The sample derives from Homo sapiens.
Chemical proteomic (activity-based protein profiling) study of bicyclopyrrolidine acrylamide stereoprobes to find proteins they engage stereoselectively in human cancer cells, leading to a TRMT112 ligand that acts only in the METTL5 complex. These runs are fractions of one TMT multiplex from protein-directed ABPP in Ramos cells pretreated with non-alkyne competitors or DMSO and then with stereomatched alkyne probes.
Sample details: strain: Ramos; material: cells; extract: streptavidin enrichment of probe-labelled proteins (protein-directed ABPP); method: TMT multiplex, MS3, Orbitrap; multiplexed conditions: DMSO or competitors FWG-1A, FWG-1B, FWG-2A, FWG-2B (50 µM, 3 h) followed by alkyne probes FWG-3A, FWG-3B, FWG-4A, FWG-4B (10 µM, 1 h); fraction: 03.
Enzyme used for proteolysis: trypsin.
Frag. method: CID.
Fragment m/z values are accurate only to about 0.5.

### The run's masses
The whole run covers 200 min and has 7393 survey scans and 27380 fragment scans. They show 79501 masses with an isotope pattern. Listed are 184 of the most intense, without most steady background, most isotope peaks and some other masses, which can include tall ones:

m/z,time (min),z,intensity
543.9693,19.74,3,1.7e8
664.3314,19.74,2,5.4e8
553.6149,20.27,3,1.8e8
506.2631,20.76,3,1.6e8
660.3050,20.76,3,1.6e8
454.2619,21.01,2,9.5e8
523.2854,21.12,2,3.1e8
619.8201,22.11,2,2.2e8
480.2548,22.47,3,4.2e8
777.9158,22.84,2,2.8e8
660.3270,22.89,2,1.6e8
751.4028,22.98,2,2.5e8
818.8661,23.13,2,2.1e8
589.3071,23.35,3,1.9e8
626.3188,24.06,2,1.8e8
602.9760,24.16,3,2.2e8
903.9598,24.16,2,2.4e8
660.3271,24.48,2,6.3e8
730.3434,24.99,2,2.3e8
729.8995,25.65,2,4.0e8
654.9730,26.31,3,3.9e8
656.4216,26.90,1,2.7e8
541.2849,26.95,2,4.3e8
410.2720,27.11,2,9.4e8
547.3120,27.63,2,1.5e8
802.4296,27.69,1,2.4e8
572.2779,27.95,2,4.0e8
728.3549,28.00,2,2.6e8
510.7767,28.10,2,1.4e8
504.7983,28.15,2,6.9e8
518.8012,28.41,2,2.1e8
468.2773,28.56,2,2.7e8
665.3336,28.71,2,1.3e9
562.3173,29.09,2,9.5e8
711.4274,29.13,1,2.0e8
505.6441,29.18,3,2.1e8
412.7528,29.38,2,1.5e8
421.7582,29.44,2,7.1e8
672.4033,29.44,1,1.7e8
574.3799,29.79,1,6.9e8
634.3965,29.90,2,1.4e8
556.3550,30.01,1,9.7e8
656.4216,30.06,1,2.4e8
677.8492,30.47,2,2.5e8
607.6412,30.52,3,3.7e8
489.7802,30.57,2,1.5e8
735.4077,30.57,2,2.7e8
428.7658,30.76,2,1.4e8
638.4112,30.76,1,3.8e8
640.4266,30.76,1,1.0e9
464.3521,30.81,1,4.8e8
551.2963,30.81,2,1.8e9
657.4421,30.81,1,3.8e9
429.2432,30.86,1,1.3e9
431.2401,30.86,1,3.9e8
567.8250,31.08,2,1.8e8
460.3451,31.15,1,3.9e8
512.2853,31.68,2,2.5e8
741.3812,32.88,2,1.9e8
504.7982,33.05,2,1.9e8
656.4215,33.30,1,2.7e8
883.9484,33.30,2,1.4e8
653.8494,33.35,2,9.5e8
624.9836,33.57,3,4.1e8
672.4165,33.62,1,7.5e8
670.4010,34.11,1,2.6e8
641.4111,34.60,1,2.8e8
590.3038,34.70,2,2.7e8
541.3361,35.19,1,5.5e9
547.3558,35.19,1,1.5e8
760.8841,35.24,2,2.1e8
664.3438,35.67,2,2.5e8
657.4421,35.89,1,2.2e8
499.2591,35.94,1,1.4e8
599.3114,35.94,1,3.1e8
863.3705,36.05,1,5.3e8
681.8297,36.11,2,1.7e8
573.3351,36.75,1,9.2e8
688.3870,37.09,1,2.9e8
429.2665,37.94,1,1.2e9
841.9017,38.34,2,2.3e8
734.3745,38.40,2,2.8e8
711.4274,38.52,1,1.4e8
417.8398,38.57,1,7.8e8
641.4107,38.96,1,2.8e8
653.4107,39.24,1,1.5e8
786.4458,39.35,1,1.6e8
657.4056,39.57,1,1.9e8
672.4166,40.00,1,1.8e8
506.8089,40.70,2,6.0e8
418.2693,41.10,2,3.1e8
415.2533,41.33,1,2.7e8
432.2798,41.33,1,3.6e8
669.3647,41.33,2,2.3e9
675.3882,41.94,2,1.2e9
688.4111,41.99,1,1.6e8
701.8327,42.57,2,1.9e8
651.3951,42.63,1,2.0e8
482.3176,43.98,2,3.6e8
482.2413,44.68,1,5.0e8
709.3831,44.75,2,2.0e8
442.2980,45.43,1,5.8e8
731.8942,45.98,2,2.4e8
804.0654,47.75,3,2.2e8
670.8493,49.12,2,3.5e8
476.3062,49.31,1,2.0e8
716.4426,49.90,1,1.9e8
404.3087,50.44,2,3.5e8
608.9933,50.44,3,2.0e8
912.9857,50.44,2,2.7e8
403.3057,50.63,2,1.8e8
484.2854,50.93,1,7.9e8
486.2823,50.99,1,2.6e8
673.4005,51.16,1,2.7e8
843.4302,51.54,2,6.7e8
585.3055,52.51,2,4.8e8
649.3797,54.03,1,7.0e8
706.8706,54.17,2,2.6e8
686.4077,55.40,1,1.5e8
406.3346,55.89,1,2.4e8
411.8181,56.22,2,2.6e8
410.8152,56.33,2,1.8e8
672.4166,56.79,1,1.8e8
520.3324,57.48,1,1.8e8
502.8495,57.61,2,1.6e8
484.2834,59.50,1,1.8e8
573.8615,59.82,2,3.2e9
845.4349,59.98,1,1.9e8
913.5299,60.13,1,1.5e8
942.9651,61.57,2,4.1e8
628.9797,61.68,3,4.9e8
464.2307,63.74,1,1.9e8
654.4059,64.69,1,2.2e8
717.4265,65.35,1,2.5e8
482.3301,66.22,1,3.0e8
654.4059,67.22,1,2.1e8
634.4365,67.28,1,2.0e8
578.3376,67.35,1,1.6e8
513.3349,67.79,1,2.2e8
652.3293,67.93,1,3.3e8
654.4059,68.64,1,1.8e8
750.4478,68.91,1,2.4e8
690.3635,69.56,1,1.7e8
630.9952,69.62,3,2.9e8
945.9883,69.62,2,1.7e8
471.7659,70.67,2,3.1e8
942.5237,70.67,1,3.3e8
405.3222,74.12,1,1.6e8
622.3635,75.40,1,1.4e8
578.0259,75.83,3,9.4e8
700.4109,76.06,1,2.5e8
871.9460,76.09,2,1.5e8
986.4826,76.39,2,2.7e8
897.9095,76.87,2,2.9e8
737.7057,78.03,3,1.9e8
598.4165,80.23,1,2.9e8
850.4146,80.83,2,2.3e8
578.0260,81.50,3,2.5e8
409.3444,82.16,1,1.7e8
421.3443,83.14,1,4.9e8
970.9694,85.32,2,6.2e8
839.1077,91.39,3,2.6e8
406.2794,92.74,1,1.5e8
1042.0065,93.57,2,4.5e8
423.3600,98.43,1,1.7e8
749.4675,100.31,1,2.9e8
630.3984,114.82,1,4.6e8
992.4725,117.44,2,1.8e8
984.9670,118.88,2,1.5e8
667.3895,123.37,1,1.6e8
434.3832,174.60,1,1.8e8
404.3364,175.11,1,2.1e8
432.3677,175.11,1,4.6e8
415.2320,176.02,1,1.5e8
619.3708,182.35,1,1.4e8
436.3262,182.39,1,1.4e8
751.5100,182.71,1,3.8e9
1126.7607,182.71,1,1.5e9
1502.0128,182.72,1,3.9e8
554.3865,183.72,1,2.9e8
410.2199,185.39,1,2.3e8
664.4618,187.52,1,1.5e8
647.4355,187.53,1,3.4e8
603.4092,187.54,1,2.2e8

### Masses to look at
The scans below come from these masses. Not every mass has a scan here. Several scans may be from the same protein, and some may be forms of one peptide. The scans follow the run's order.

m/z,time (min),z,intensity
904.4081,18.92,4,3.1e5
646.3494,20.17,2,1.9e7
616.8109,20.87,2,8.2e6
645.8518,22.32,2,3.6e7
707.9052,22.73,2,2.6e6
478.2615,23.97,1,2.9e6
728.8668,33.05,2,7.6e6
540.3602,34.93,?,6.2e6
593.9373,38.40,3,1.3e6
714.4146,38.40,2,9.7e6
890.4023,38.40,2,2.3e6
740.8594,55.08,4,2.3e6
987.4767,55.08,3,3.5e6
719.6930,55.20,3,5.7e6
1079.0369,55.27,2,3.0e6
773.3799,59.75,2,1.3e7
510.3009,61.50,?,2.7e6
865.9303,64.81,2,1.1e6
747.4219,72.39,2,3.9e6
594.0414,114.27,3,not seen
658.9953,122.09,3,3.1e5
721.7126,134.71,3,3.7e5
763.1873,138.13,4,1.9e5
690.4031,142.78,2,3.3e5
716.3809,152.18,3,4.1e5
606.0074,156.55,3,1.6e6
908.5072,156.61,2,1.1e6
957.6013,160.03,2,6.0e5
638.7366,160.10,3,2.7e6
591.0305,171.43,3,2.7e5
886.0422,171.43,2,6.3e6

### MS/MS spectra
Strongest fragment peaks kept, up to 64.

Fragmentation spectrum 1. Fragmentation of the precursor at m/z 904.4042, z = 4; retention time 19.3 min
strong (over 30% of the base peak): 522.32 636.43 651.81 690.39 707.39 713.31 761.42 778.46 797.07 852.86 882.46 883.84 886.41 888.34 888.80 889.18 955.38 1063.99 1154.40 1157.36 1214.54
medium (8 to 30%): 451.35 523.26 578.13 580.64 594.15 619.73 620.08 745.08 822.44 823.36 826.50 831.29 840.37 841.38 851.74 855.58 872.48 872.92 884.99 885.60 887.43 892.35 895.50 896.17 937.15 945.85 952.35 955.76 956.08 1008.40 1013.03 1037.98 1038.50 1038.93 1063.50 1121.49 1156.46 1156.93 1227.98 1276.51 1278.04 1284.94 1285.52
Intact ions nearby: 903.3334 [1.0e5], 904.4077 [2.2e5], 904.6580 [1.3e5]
Ion assignments:
- y1 +K[TMTpro], 451.35
- y2 +A, 522.32
- y4 +NA, 707.39
- y5 +A, 778.46
- y16++, 955.38
- y17++ +N[Deamidated], 1013.03
- y18++ +T, 1063.50
- y20++ +GE, 1156.46
- y23++ +AAD, 1284.94
- b4, 690.39
- b5 +A, 761.42
- b10++, 651.81
- b12++ +GE, 745.08
- b14++ +TN[Deamidated], 852.86
- b21++, 1227.98
- b15-H2O++, 872.48
Potential peptides:
1) [TMTpro]-QAGEAHM[Oxidation]AADGETN[Deamidated]GSC[Carbamidomethyl]ENSDASSHANAAK[TMTpro] at M+1 (probable)

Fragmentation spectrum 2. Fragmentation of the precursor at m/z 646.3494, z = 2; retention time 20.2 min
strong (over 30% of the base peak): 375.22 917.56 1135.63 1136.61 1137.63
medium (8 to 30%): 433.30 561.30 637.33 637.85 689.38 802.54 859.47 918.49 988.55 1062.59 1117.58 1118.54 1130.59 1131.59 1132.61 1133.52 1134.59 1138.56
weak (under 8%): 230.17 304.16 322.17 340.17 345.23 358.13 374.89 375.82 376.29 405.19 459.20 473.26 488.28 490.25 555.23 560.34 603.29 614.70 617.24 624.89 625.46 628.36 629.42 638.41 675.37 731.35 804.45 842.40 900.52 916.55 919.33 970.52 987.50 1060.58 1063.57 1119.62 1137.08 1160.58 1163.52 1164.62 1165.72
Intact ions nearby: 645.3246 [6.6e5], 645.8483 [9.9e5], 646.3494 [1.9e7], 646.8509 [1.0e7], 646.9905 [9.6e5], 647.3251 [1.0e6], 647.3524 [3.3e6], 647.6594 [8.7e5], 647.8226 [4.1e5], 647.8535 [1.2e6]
Ion assignments:
- y2 +ER, 304.16
- y3 +A, 375.22
- y4 +D, 490.25
- y5 +L, 603.29
- y6 +Q, 731.35
- y7 +Q, 859.47
- b1 +[TMTpro]-Q, 433.30
- b2 +Q, 561.30
- b3 +Q, 689.38
- b4 +L, 802.54
- b5 +D, 917.56
- b6 +A, 988.55
- b7 +E, 1117.58
- y3-NH3, 358.13
- y4-NH3, 473.26
- y7-NH3, 842.40
- b5-NH3, 900.52
- b6-H2O, 970.52
- precursor-H2O++, 637.33
- b5 iso1, 918.49
- b7 iso1, 1118.54
Potential peptides:
1) [TMTpro]-QQQLDAER (confident)

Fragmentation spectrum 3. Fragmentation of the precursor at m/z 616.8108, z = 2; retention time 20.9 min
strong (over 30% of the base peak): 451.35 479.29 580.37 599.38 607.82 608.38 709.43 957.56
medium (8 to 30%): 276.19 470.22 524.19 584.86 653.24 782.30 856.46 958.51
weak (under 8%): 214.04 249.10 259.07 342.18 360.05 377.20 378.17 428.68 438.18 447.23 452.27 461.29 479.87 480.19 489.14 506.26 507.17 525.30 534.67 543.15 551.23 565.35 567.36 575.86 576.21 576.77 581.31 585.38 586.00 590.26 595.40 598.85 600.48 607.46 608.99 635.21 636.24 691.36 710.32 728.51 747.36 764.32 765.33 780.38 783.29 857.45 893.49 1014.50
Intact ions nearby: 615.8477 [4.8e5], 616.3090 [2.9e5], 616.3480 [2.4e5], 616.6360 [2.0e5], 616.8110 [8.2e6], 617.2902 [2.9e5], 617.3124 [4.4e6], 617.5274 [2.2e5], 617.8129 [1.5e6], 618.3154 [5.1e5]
Ion assignments:
- y1 +K[TMTpro], 451.35
- y2 +E, 580.37
- y3 +E, 709.43
- y4 +M[Oxidation], 856.46
- y5 +T, 957.56
- y5++, 479.29
- b2 +FQ, 276.19
- b3 +T, 377.20
- b4 +M[Oxidation], 524.19
- b5 +E, 653.24
- b6 +E, 782.30
- y3-H2O, 691.36
- y5-H2O++, 470.22
- b2-NH3, 259.07
- b4-H2O, 506.26
- b5-H2O, 635.21
- b6-H2O, 764.32
- precursor-H2O++, 607.82
- y1 iso1, 452.27
- b4 iso1, 525.30
- y2 iso1, 581.31
- y3 iso1, 710.32
- b6 iso1, 783.29
- y4 iso1, 857.45
- y5 iso1, 958.51
Potential peptides:
1) FQTM[Oxidation]EEK[TMTpro] (confident)

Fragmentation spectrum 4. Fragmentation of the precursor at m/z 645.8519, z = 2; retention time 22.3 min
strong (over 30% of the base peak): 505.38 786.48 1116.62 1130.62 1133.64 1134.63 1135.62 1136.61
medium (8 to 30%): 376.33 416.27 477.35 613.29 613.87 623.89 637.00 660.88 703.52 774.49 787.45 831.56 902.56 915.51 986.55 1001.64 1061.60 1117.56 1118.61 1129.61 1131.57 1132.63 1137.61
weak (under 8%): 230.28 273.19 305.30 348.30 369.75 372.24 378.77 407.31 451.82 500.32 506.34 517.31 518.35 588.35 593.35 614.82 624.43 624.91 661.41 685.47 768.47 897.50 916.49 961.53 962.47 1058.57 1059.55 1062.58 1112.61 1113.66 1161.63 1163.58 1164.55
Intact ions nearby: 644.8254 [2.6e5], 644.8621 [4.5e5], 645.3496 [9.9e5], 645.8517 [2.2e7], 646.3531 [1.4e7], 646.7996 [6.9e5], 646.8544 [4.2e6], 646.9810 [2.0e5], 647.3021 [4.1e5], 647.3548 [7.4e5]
Ion assignments:
- y5, 517.31
- y6 +A, 588.35
- y8 +PT, 786.48
- y9 +E, 915.51
- b1 +[TMTpro]-A, 376.33
- b2 +E, 505.38
- b4 +PT, 703.52
- b5 +A, 774.49
- b6 +G, 831.56
- b7 +A, 902.56
- b8 +V, 1001.64
- b9 +D, 1116.62
- y2-NH3, 273.19
- y3-NH3, 372.24
- y5-NH3, 500.32
- y8-H2O, 768.47
- y9-H2O, 897.50
- b4-H2O, 685.47
- a1, 348.30
- a2, 477.35
- precursor-H2O++, 637.00
- b2 iso1, 506.34
- y8 iso1, 787.45
- y9 iso1, 916.49
- b9 iso1, 1117.56
Potential peptides:
1) [TMTpro]-AEPTAGAVDR (confident)

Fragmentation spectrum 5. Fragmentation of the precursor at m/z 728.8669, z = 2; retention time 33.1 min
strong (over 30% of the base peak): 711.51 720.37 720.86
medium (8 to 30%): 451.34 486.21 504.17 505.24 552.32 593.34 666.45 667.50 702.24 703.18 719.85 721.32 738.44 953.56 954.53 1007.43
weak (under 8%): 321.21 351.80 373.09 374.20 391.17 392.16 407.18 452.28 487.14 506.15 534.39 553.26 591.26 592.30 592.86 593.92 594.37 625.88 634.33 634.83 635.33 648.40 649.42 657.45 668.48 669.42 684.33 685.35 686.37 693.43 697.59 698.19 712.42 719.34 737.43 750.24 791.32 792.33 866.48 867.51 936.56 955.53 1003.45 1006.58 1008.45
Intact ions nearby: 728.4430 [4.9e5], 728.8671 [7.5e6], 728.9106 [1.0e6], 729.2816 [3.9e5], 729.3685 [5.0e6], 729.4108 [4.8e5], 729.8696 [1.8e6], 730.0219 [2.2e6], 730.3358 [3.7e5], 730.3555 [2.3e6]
Ion assignments:
- y1 +K[TMTpro], 451.34
- y2 +T, 552.32
- y3 +N, 666.45
- y4 +A, 737.43
- y5 +E, 866.48
- y6 +S, 953.56
- y9++ +NSL, 634.33
- b3 +[Acetyl]-M[Oxidation]NS, 391.17
- b4 +L, 504.17
- b5 +S, 591.26
- b7 +EA, 791.32
- y2-H2O, 534.39
- y3-H2O, 648.40
- y3-NH3, 649.42
- y6-NH3, 936.56
- b3-H2O, 373.09
- b4-H2O, 486.21
- b6-H2O, 702.24
- b6-NH3, 703.18
- precursor-H2O++, 719.85
- y1 iso1, 452.28
Potential peptides:
1) [Acetyl]-M[Oxidation]NSLSEANTK[TMTpro] (confident)

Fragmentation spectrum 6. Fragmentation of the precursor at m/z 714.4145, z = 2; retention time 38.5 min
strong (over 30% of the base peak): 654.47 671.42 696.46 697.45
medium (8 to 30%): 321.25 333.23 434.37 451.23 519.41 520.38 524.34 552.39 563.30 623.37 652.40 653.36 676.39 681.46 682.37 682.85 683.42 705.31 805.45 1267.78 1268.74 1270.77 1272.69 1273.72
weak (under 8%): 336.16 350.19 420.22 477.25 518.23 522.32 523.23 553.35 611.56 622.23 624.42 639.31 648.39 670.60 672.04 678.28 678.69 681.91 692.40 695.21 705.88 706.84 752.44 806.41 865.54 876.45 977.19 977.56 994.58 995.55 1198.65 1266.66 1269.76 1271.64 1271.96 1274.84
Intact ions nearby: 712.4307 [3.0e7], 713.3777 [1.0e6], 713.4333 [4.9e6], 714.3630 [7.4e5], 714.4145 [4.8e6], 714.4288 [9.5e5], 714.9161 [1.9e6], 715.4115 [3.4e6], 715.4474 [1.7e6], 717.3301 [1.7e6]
Ion assignments:
- y1 +K[TMTpro], 451.23
- y2 +T, 552.39
- y3 +A, 623.37
- y4 +E, 752.44
- y5 +I, 865.54
- y6 +E, 994.58
- b2 +[TMTpro]-EE, 563.30
- b3 +I, 676.39
- b4 +E, 805.45
- b5 +A, 876.45
- a3, 648.39
- b1 or y1-NH3, 434.37
- precursor-H2O++, 705.31
- y2 iso1, 553.35
- y3 iso1, 624.42
- b4 iso1, 806.41
- y6 iso1, 995.55
Potential peptides:
1) [TMTpro]-EEIEATK[TMTpro] (likely)
2) [TMTpro]-EELEATK[TMTpro] (unlikely)
The sequence fits with Ile and with Leu.

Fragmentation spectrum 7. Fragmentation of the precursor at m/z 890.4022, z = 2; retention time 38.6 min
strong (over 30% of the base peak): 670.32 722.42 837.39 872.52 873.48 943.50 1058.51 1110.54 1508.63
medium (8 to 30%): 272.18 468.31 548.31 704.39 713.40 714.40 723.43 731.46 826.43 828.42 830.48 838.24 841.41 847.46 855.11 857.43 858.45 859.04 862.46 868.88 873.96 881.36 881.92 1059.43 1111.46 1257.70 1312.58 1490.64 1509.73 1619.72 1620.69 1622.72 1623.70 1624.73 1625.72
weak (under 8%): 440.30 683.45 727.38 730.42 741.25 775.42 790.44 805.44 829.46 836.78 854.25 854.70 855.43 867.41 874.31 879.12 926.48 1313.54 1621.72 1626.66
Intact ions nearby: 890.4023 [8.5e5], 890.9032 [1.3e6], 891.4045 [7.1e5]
Ion assignments:
- y2 +PR, 272.18
- y6, 722.42
- y7 +D, 837.39
- y10 +ASD, 1110.54
- y12 +SD, 1312.58
- b1 +[TMTpro]-Y, 468.31
- b3 +SD, 670.32
- b5 +AS, 828.42
- b6 +D, 943.50
- b7 +D, 1058.51
- b11, 1508.63
- y6-H2O, 704.39
- b6-NH3, 926.48
- b11-H2O, 1490.64
- a1, 440.30
- a4, 713.40
- precursor-H2O++, 881.36
- b5 iso1, 829.46
- y7 iso1, 838.24
- b7 iso1, 1059.43
- y10 iso1, 1111.46
- y12 iso1, 1313.54
- b11 iso1, 1509.73
Potential peptides:
1) [TMTpro]-YSDASDDSFSEPR (confident)

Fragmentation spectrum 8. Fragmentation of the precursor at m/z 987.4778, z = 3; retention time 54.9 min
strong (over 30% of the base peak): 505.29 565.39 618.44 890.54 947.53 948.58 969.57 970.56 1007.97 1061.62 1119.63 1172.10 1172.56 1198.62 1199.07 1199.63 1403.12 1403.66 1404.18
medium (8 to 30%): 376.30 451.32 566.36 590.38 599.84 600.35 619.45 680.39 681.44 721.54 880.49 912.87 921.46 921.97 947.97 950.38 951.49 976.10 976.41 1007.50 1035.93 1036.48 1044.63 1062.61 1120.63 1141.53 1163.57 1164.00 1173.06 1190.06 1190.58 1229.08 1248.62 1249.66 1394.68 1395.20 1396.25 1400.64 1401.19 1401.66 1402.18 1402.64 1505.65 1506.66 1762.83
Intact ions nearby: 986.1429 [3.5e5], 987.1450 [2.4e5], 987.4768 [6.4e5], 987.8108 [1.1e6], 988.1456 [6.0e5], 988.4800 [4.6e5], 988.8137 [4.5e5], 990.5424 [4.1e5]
Ion assignments:
- y1 +K[TMTpro], 451.32
- y2 +N, 565.39
- y3 +D, 680.39
- y5 +PL, 890.54
- y6 +G, 947.53
- y7 +N, 1061.62
- y8++ +H, 599.84
- y13++, 921.46
- y17++, 1172.10
- b1 +[TMTpro]-A, 376.30
- b2 +E, 505.29
- b3 +I, 618.44
- b7, 1119.63
- b8 +E, 1248.62
- b10 +QE, 1505.65
- b12 +QE, 1762.83
- b13++ +H, 950.38
- b14++ +N, 1007.50
- b15++ +G, 1035.93
- y7-NH3, 1044.63
- b3-H2O, 600.35
- a3, 590.38
- y8 or b18++, 1198.62
- y2 iso1, 566.36
- b3 iso1, 619.45
- y7 iso1, 1062.61
- b7 iso1, 1120.63
- b8 iso1, 1249.66
- b10 iso1, 1506.66
Potential peptides:
1) [TMTpro]-AEIPC[Carbamidomethyl]EDEQEQEHNGPLDNK[TMTpro] (confident)

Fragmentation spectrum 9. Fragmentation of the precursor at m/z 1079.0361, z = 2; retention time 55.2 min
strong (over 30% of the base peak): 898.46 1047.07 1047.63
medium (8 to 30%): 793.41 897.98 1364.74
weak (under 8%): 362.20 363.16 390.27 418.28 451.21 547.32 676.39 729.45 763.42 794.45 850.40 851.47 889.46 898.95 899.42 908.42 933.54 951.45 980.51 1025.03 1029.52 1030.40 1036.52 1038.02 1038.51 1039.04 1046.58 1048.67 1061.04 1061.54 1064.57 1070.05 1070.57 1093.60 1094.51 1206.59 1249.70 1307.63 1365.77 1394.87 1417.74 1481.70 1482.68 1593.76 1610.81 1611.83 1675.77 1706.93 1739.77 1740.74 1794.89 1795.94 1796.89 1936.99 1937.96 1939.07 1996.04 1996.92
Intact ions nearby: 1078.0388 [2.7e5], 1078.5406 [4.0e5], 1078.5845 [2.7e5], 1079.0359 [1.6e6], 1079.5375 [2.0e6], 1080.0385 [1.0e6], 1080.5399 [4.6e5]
Ion assignments:
- y3 +M[Oxidation]ER, 451.21
- y6 +QTL, 793.41
- y7 +D, 908.42
- y10 +IGQ, 1206.59
- y11 +T, 1307.63
- y13 +SS, 1481.70
- y14 +E, 1610.81
- y15 +E, 1739.77
- b1 +[TMTpro]-L, 418.28
- b3 +EE, 676.39
- b4 +S, 763.42
- b6 +ST, 951.45
- b7 +I, 1064.57
- b9 +GQ, 1249.70
- b10 +D, 1364.74
- b13 +QTL, 1706.93
- b6-H2O, 933.54
- b7-H2O, 1046.58
- a1, 390.27
- precursor-H2O++, 1070.05
- y6 iso1, 794.45
- b10 iso1, 1365.77
- y13 iso1, 1482.68
- y14 iso1, 1611.83
- y15 iso1, 1740.74
Potential peptides:
1) [TMTpro]-LEESSTIGQDQTLM[Oxidation]ER (confident)

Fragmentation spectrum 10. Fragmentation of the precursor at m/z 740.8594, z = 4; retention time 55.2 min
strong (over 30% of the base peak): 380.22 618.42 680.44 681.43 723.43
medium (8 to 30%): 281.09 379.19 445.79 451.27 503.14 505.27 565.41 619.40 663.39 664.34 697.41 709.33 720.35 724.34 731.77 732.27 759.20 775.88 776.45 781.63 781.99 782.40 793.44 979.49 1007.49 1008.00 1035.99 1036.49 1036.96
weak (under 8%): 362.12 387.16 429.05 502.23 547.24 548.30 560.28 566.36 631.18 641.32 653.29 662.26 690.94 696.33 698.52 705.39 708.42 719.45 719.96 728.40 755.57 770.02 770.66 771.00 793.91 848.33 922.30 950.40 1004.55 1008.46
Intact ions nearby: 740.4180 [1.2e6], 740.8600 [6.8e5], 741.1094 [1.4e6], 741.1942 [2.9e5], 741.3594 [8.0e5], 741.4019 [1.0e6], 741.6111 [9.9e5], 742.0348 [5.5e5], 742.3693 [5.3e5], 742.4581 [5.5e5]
The same neutral mass as scan 8, at another charge and at about the same time. Shared peaks include scan 8's b2, b3, b13++, b14++, b15++, y1, y2 and y3.
Ion assignments:
- y1 +K[TMTpro], 451.27
- y2 +N, 565.41
- y3 +D, 680.44
- y4 +L, 793.44
- y5++ +P, 445.79
- y9++, 664.34
- y10++ +Q, 728.40
- y17+++, 781.99
- b2 +[TMTpro]-AE, 505.27
- b3 +I, 618.42
- b6 +PC[Carbamidomethyl]E, 1004.55
- b13++, 950.40
- b14++ +N, 1007.49
- b15++ +G, 1035.99
- y2-NH3, 548.30
- y3-NH3, 663.39
- y4-NH3, 776.45
- b4-H2O, 697.41
- y2 iso1, 566.36
- b3 iso1, 619.40
- b4-H2O iso1, 698.52
Potential peptides:
1) [TMTpro]-AEIPC[Carbamidomethyl]EDEQEQEHNGPLDNK[TMTpro] (confident)

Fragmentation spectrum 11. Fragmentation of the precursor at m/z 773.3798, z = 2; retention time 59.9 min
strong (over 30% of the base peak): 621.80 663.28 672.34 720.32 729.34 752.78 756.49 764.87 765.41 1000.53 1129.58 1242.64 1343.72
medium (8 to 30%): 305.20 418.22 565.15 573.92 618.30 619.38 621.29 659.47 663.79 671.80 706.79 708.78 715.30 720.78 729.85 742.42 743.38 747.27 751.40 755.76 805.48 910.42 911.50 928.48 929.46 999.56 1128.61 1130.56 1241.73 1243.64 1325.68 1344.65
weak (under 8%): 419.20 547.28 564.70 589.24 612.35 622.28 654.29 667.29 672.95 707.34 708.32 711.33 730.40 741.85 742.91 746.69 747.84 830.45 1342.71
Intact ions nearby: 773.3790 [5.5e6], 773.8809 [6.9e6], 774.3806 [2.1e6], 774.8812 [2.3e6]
Ion assignments: nothing assigned
Potential peptides: no confident match

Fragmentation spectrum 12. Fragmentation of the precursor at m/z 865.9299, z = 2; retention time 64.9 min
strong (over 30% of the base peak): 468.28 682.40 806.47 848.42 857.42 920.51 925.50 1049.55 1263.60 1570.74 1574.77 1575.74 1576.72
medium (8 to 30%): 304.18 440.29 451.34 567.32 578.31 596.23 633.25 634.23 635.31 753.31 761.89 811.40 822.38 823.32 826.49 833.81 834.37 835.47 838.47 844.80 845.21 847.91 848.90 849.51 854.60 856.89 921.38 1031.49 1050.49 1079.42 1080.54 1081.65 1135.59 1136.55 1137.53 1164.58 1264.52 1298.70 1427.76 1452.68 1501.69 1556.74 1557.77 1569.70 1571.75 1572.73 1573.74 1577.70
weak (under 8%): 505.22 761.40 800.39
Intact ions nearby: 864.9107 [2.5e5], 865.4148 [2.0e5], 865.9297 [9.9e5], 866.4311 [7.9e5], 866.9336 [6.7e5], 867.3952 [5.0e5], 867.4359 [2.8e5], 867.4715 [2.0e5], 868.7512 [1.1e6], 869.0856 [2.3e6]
Ion assignments:
- y2 +ER, 304.18
- y4 +YE, 596.23
- y6 +PL, 806.47
- y7 +N, 920.51
- y8 +E, 1049.55
- y9 +D, 1164.58
- y10 +V, 1263.60
- b1 +[TMTpro]-Y, 468.28
- b2 +V, 567.32
- b3 +D, 682.40
- b4 +E, 811.40
- b5 +N, 925.50
- b7 +PL, 1135.59
- b8 +Y, 1298.70
- b9 +E, 1427.76
- b10 +E, 1556.74
- y4-H2O, 578.31
- y8-H2O, 1031.49
- a1, 440.29
- precursor-H2O++, 857.42
- y7 iso1, 921.38
- y8 iso1, 1050.49
- b7 iso1, 1136.55
- y10 iso1, 1264.52
- b10 iso1, 1557.77
Potential peptides:
1) [TMTpro]-YVDENPLYEER (confident)

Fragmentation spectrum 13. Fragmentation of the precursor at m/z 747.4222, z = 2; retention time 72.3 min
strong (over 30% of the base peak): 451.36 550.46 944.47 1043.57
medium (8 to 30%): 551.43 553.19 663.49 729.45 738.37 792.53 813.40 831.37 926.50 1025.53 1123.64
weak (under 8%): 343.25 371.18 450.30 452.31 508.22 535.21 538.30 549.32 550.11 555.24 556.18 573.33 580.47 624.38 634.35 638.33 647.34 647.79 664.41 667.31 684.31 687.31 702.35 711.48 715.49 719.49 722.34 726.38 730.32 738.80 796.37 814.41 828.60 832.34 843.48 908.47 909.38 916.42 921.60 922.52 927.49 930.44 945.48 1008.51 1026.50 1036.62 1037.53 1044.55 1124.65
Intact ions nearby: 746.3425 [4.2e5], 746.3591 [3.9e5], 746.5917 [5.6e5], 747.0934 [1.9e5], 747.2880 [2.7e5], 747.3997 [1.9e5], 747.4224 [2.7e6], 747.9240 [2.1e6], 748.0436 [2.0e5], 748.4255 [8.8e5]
Ion assignments:
- y1 +K[TMTpro], 451.36
- y2 +V, 550.46
- y3 +I, 663.49
- y4 +E, 792.53
- y5 +E, 921.60
- y6 +D, 1036.62
- y7 +S, 1123.64
- b4, 371.18
- b6 +SD, 573.33
- b7 +E, 702.35
- b8 +E, 831.37
- b9 +I, 944.47
- b10 +V, 1043.57
- b6-H2O, 555.24
- b7-H2O, 684.31
- b8-H2O, 813.40
- b9-H2O, 926.50
- b10-H2O, 1025.53
- a4, 343.25
- precursor-H2O++, 738.37
- y1 iso1, 452.31
- y2 iso1, 551.43
- y3 iso1, 664.41
- b8-H2O iso1, 814.41
- b8 iso1, 832.34
- y5 iso1, 922.52
- b9-H2O iso1, 927.49
- b9 iso1, 945.48
- b10-H2O iso1, 1026.50
- y6 iso1, 1037.53
- b10 iso1, 1044.55
- y7 iso1, 1124.65
Potential peptides:
1) SLGLSDEEIVK[TMTpro] (confident)

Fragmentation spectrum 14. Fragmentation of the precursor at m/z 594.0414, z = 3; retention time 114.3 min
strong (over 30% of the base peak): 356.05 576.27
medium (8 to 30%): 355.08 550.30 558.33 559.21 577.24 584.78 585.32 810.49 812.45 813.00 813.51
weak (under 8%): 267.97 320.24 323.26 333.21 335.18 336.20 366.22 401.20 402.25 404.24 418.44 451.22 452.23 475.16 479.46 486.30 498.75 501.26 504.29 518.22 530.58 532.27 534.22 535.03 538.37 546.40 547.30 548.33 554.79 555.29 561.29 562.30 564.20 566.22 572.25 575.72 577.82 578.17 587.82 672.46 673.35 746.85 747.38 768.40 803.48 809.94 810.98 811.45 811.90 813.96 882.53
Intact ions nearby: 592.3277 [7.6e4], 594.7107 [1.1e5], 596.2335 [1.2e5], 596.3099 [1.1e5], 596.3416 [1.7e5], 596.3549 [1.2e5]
Ion assignments:
- y6, 672.46
- y8 +PI, 882.53
- b1 +[TMTpro]-I, 418.44
- y5-NH3, 558.33
- y6 iso1, 673.35
Potential peptides:
1) [TMTpro]-IRPNLPIPSTVLR (probable)

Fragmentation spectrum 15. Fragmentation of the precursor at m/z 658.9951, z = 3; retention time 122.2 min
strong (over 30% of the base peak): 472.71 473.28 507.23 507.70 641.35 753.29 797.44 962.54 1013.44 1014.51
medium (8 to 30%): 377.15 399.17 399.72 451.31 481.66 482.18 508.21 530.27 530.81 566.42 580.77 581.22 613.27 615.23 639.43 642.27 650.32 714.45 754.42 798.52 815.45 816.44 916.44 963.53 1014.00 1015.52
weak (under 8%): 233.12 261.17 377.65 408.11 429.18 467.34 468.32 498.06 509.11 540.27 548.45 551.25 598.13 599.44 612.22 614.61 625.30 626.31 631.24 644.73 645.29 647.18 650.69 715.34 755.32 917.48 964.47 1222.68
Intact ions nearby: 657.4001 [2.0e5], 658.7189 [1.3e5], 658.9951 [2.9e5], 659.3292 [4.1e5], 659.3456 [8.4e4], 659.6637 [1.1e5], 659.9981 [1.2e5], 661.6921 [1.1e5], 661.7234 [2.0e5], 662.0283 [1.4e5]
Ion assignments:
- y6, 753.29
- y6++, 377.15
- y7 +Y, 916.44
- y8 +P, 1013.44
- y8++, 507.23
- y9++ +F, 580.77
- y10++ +T, 631.24
- b1 +[TMTpro]-Y, 468.32
- b2 +F, 615.23
- b3 +V, 714.45
- b5 +TF, 962.54
- b6++ +P, 530.27
- b7 +Y, 1222.68
- b4-H2O, 797.44
- b4 or b10++, 815.45
- b4-H2O iso1, 798.52
- y7 iso1, 917.48
- b5 iso1, 963.53
Potential peptides:
1) [TMTpro]-YFVTFPYPYM[Oxidation]NGR (confident)

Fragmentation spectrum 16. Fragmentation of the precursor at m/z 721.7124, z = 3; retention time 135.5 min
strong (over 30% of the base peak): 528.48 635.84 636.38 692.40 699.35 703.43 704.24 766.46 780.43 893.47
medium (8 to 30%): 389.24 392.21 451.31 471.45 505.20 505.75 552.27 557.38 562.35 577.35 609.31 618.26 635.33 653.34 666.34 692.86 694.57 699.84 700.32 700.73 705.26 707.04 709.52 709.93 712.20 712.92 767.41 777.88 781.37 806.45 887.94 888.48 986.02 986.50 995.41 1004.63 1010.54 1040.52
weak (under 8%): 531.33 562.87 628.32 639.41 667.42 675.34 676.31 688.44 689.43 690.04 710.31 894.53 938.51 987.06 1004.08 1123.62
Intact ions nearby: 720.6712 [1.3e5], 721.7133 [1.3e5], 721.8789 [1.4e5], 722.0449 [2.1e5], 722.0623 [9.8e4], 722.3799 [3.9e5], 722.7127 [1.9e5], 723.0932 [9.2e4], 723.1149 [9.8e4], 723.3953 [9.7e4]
Ion assignments:
- y3 +TIR, 389.24
- y4 +Y, 552.27
- y5 +G, 609.31
- y6 +G, 666.34
- y8 +GG, 780.43
- y9 +L, 893.47
- y10 +M[Oxidation], 1040.52
- y11++ +L, 577.35
- y13++ +PM[Oxidation], 699.35
- b1 +[TMTpro]-S, 392.21
- b3 +FN, 653.34
- b4 +L, 766.46
- b6 +PM[Oxidation], 1010.54
- b7 +L, 1123.62
- b8++ +M[Oxidation], 635.84
- b9++ +L, 692.40
- b12++ +GGG, 777.88
- b13++ +G, 806.45
- b14++ +Y, 887.94
- b15++ +T, 938.51
- b3-H2O, 635.33
- b16-H2O++, 986.02
- y6 iso1, 667.42
- b4 iso1, 767.41
- y8 iso1, 781.37
- y9 iso1, 894.53
Potential peptides:
1) [TMTpro]-SFNLPM[Oxidation]LM[Oxidation]LGGGGYTIR (confident)

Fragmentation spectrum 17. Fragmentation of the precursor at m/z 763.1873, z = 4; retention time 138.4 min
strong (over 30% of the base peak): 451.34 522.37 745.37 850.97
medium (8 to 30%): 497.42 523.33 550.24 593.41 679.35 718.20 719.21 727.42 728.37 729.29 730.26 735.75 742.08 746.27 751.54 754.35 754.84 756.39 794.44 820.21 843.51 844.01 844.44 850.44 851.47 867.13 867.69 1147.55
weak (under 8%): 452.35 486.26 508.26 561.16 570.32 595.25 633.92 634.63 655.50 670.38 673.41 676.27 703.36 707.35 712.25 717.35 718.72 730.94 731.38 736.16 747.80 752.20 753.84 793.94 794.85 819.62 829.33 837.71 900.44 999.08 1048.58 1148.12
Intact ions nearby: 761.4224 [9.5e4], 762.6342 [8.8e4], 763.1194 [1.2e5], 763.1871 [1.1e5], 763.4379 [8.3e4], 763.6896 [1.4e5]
Ion assignments:
- y1 +K[TMTpro], 451.34
- y2 +A, 522.37
- y3 +A, 593.41
- y4 +Y, 756.39
- b10++, 679.35
- b11++ +T, 730.26
- b12++ +Q, 794.44
- b13++ +I, 850.97
- b20++, 1147.55
- y1 iso1, 452.35
- y2 iso1, 523.33
Potential peptides:
1) [TMTpro]-HFVTISSPLATQIPQAVGAAYAAK[TMTpro] (probable)

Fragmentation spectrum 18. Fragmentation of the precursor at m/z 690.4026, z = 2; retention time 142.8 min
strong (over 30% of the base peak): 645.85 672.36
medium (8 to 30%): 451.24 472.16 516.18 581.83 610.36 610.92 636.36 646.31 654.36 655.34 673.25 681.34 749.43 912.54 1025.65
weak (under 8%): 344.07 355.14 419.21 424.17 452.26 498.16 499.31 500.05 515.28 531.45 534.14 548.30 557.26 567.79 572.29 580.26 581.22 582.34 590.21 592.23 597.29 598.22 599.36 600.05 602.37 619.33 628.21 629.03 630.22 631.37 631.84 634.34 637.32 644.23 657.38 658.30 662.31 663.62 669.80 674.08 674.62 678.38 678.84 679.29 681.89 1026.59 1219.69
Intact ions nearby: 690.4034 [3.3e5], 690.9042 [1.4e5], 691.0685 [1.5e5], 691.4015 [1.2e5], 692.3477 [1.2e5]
Ion assignments:
- y4, 355.14
- b1 +[TMTpro]-F, 452.26
- b3 +LA, 636.36
- b4 +L, 749.43
- b5 +Y, 912.54
- b6 +L, 1025.65
- b7++ +H, 581.83
- b8 +G, 1219.69
- b8++, 610.36
- b9++ +A, 645.85
- a1, 424.17
- precursor-H2O++, 681.34
- b6 iso1, 1026.59
Potential peptides:
1) [TMTpro]-FLALYLHGAA (confident)

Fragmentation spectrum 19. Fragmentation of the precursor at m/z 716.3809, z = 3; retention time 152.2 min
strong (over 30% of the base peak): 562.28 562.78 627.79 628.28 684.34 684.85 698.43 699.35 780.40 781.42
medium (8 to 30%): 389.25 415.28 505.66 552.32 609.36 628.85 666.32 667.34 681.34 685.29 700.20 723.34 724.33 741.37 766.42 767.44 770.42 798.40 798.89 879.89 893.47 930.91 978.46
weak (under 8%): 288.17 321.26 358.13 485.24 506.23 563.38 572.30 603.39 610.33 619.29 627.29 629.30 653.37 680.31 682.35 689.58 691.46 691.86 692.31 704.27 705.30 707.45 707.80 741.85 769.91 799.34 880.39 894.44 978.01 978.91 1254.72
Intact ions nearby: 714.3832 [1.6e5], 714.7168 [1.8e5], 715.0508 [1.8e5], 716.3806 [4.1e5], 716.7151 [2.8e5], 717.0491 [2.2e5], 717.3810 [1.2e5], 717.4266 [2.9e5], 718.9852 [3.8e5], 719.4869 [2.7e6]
Relative to scan 16, this peptide measures about 15.99 Da lighter. The peaks in common include scan 16's b3, b4, y3, y4, y5, y6, y8 and y9. Moved by the same mass, divided by the ion's charge: that scan's b8++ to 627.79, b9++ to 684.34, b12++ to 769.91, b13++ to 798.89, b14++ to 879.89.
Ion assignments:
- y2 +IR, 288.17
- y3 +T, 389.25
- y4 +Y, 552.32
- y5 +G, 609.36
- y6 +G, 666.32
- y7 +G, 723.34
- y8 +G, 780.40
- y9 +L, 893.47
- y13++, 691.46
- b3 +[TMTpro]-SFN, 653.37
- b4 +L, 766.42
- b7++ +PM[Oxidation]L, 562.28
- b8 +M, 1254.72
- b8++, 627.79
- b9++ +L, 684.34
- b11++ +GG, 741.37
- b12++ +G, 769.91
- b13++ +G, 798.89
- b14++ +Y, 879.89
- b15++ +T, 930.91
- b16-H2O++, 978.01
- y5 iso1, 610.33
- y6 iso1, 667.34
- b4 iso1, 767.44
- y8 iso1, 781.42
- y9 iso1, 894.44
Potential peptides:
1) [TMTpro]-SFNLPM[Oxidation]LMLGGGGYTIR (confident)

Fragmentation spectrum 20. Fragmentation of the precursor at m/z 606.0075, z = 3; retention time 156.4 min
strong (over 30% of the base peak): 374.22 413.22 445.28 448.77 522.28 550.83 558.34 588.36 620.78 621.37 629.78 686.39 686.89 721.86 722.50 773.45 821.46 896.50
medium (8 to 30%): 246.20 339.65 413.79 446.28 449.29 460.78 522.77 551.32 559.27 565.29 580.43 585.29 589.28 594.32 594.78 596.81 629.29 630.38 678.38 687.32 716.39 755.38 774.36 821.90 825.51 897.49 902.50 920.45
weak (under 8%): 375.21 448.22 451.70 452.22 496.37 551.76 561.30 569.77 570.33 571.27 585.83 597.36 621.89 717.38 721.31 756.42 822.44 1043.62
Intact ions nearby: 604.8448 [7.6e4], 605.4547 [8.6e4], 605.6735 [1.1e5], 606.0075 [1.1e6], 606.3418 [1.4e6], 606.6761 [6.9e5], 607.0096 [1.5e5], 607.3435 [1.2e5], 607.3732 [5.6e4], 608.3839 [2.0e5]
Ion assignments:
- y2 +AR, 246.20
- y3 +Q, 374.22
- y4 +A, 445.28
- y5 +L, 558.34
- y6 +A, 629.29
- y7 +S, 716.39
- y8 +G, 773.45
- y9 +F, 920.45
- y9++, 460.78
- y10++ +A, 496.37
- y11++ +F, 569.77
- b1 +[TMTpro]-M[Oxidation], 452.22
- b2 +I, 565.29
- b3 +L, 678.38
- b4 +F, 825.51
- b5 +A, 896.50
- b6 +F, 1043.62
- b7++ +G, 550.83
- b8++ +S, 594.32
- b9++ +A, 629.78
- b10++ +L, 686.39
- b11++ +A, 721.86
- b13++ +QA, 821.46
- y8-H2O, 755.38
- y9-H2O, 902.50
- b8-H2O++, 585.29
- y3 iso1, 375.21
- y4 iso1, 446.28
- y5 iso1, 559.27
- y7 iso1, 717.38
- y8 iso1, 774.36
- b5 iso1, 897.49
Potential peptides:
1) [TMTpro]-M[Oxidation]ILFAFGSALAQAR (confident)

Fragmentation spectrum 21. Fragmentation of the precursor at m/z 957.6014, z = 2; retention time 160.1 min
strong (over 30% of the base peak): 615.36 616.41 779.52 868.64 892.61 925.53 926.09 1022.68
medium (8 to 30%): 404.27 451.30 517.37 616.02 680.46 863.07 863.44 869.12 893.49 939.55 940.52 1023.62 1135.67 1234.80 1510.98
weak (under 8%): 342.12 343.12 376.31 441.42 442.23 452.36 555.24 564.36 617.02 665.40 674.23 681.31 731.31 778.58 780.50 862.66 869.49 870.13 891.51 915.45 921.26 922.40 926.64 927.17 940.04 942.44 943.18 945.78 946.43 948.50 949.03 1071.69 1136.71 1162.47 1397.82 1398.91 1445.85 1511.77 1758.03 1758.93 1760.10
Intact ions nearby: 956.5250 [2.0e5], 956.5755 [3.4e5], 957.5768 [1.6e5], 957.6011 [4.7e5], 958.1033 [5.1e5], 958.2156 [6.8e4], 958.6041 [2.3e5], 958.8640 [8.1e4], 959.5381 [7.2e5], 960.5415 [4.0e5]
Ion assignments:
- y1 +K[TMTpro], 451.30
- y2 +I, 564.36
- y3 +T, 665.40
- y4 +L, 778.58
- y5 +M[Oxidation], 925.53
- y6 +P, 1022.68
- y7 +L, 1135.67
- y8 +V, 1234.80
- y9 +Y, 1397.82
- y10 +I, 1510.98
- b1 +[TMTpro]-V, 404.27
- b2 +I, 517.37
- b3 +Y, 680.46
- b4 +V, 779.52
- b5 +L, 892.61
- b7 +PM[Oxidation], 1136.71
- b10-H2O, 1445.85
- a1, 376.31
- y1 iso1, 452.36
- b3 iso1, 681.31
- b4 iso1, 780.50
- b5 iso1, 893.49
- y6 iso1, 1023.62
- y9 iso1, 1398.91
Potential peptides:
1) [TMTpro]-VIYVLPM[Oxidation]LTIK[TMTpro] (confident)

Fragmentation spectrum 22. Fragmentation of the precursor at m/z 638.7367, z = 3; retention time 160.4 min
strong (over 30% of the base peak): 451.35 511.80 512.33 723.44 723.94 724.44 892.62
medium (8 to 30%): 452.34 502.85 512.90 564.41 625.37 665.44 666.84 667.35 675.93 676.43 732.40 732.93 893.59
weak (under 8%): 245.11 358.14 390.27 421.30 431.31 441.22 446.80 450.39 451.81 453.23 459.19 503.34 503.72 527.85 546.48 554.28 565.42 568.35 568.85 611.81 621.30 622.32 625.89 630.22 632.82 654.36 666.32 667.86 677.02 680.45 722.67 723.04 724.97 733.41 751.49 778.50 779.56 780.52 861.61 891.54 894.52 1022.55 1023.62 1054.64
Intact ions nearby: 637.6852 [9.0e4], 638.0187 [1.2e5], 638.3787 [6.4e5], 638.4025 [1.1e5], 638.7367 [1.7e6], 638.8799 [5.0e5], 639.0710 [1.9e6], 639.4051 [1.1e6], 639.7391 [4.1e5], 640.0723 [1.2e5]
Same neutral mass as scan 21, at another charge and at about the same time. The peaks in common include that scan's b3, b4, b5, y1, y2, y3, y4 and y6.
Ion assignments:
- y1 +K[TMTpro], 451.35
- y2 +I, 564.41
- y3 +T, 665.44
- y4 +L, 778.50
- y6 +PM[Oxidation], 1022.55
- y6++, 511.80
- b3 +[TMTpro]-VIY, 680.45
- b4 +V, 779.56
- b5 +L, 892.62
- b5++, 446.80
- b8++ +PM[Oxidation]L, 625.37
- b9++ +T, 675.93
- b10++ +I, 732.93
- y6-H2O++, 502.85
- b9-H2O++, 666.84
- b10-H2O++, 723.44
- y2 iso1, 565.42
- y3 iso1, 666.32
- b4 iso1, 780.52
- b5 iso1, 893.59
- y6 iso1, 1023.62
Potential peptides:
1) [TMTpro]-VIYVLPM[Oxidation]LTIK[TMTpro] (confident)

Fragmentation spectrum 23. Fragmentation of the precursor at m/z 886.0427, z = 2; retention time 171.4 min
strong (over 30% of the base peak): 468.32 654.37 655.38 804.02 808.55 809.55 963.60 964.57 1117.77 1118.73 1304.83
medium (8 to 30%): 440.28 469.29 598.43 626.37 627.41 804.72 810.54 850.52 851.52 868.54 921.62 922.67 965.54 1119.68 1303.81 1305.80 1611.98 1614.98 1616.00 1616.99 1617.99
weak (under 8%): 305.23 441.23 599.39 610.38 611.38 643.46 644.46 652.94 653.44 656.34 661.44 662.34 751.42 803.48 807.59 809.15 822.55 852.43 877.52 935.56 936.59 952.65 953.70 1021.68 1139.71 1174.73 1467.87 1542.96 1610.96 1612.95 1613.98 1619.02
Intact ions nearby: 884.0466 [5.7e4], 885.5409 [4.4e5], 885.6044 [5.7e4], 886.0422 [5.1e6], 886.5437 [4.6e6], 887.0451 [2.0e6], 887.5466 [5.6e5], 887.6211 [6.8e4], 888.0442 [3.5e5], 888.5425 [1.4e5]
Ion assignments:
- y2 +K[TMTpro]F, 598.43
- y4 +PL, 808.55
- y5 +I, 921.62
- y7 +PV, 1117.77
- y8 +W, 1303.81
- b1 +[TMTpro]-Y, 468.32
- b2 +W, 654.37
- b3 +P, 751.42
- b4 +V, 850.52
- b5 +I, 963.60
- a1, 440.28
- a2, 626.37
- a4, 822.55
- a5, 935.56
- b1 iso1, 469.29
- y2 iso1, 599.39
Potential peptides:
1) [TMTpro]-YWPVIPLK[TMTpro]F (confident)

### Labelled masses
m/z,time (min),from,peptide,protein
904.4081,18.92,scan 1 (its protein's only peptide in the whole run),[TMTpro]-QAGEAHM[Oxidation]AADGETN[Deamidated]GSC[Carbamidomethyl]ENSDASSHANAAK[TMTpro] at M+1,EHMT1 (rests on one peptide)
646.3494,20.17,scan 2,[TMTpro]-QQQLDAER,GEMIN8
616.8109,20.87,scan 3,FQTM[Oxidation]EEK[TMTpro],RPL3
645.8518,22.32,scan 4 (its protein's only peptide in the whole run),[TMTpro]-AEPTAGAVDR,SYCE1 (rests on one peptide)
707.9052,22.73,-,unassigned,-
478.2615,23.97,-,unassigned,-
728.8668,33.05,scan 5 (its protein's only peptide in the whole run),[Acetyl]-M[Oxidation]NSLSEANTK[TMTpro],SERPINB3 (or a close relative) (rests on one peptide)
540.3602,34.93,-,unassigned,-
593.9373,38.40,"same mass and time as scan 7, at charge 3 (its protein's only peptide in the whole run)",[TMTpro]-YSDASDDSFSEPR,CTPS2 (rests on one peptide)
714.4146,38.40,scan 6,[TMTpro]-EEIEATK[TMTpro] (I or L uncertain),MRPL37 (or a close relative)
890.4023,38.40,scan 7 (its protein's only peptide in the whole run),[TMTpro]-YSDASDDSFSEPR,CTPS2 (rests on one peptide)
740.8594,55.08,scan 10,[TMTpro]-AEIPC[Carbamidomethyl]EDEQEQEHNGPLDNK[TMTpro],SRPK1
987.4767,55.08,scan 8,[TMTpro]-AEIPC[Carbamidomethyl]EDEQEQEHNGPLDNK[TMTpro],SRPK1
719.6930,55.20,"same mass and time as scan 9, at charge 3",[TMTpro]-LEESSTIGQDQTLM[Oxidation]ER,SRPK1
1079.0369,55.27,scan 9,[TMTpro]-LEESSTIGQDQTLM[Oxidation]ER,SRPK1
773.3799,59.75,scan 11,unassigned,-
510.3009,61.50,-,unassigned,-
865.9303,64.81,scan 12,[TMTpro]-YVDENPLYEER,ZNF318
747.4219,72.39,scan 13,SLGLSDEEIVK[TMTpro],LARS1
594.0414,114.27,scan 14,[TMTpro]-IRPNLPIPSTVLR,ZNF318
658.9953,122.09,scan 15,[TMTpro]-YFVTFPYPYM[Oxidation]NGR,LARS1
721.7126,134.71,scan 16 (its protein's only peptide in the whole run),[TMTpro]-SFNLPM[Oxidation]LM[Oxidation]LGGGGYTIR,HDAC1 (rests on one peptide)
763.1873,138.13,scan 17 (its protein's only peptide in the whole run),[TMTpro]-HFVTISSPLATQIPQAVGAAYAAK[TMTpro],BCKDHA (rests on one peptide)
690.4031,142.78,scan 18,[TMTpro]-FLALYLHGAA,MRPL37
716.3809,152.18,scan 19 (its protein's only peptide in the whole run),[TMTpro]-SFNLPM[Oxidation]LMLGGGGYTIR,HDAC1 (rests on one peptide)
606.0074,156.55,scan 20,[TMTpro]-M[Oxidation]ILFAFGSALAQAR,MRPL37
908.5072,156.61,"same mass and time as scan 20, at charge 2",[TMTpro]-M[Oxidation]ILFAFGSALAQAR,MRPL37
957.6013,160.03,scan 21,[TMTpro]-VIYVLPM[Oxidation]LTIK[TMTpro],LARS1
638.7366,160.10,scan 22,[TMTpro]-VIYVLPM[Oxidation]LTIK[TMTpro],LARS1
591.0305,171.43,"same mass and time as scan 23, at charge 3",[TMTpro]-YWPVIPLK[TMTpro]F,GEMIN8
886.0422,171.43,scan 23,[TMTpro]-YWPVIPLK[TMTpro]F,GEMIN8

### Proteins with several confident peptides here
- Scans 2 and 23: 2 peptides of Gem-associated protein 8 (GEMIN8, Q9NWZ8). These scans cover residues 160-167 and 234-242 of its 242 residues.
- Scans 6, 18 and 20: 3 peptides of Large ribosomal subunit protein mL37 (MRPL37, Q9BZE1). These scans cover residues 243-249, 313-326 and 414-423 of its 423 residues. 1 of the peptides could also come from a close relative.
- Scans 8, 9 and 10: 2 peptides of SRSF protein kinase 1 (SRPK1, Q96SB4). These scans cover residues 330-345 and 451-470 of its 655 residues.
- Scans 12 and 14: 2 peptides of Zinc finger protein 318 (ZNF318, Q5VUA4). These scans cover residues 1167-1177 and 1348-1360 of its 2279 residues.
- Scans 13, 15, 21 and 22: 3 peptides of Leucine--tRNA ligase, cytoplasmic (LARS1, Q9P2J5). These scans cover residues 46-58, 163-173 and 371-381 of its 1176 residues.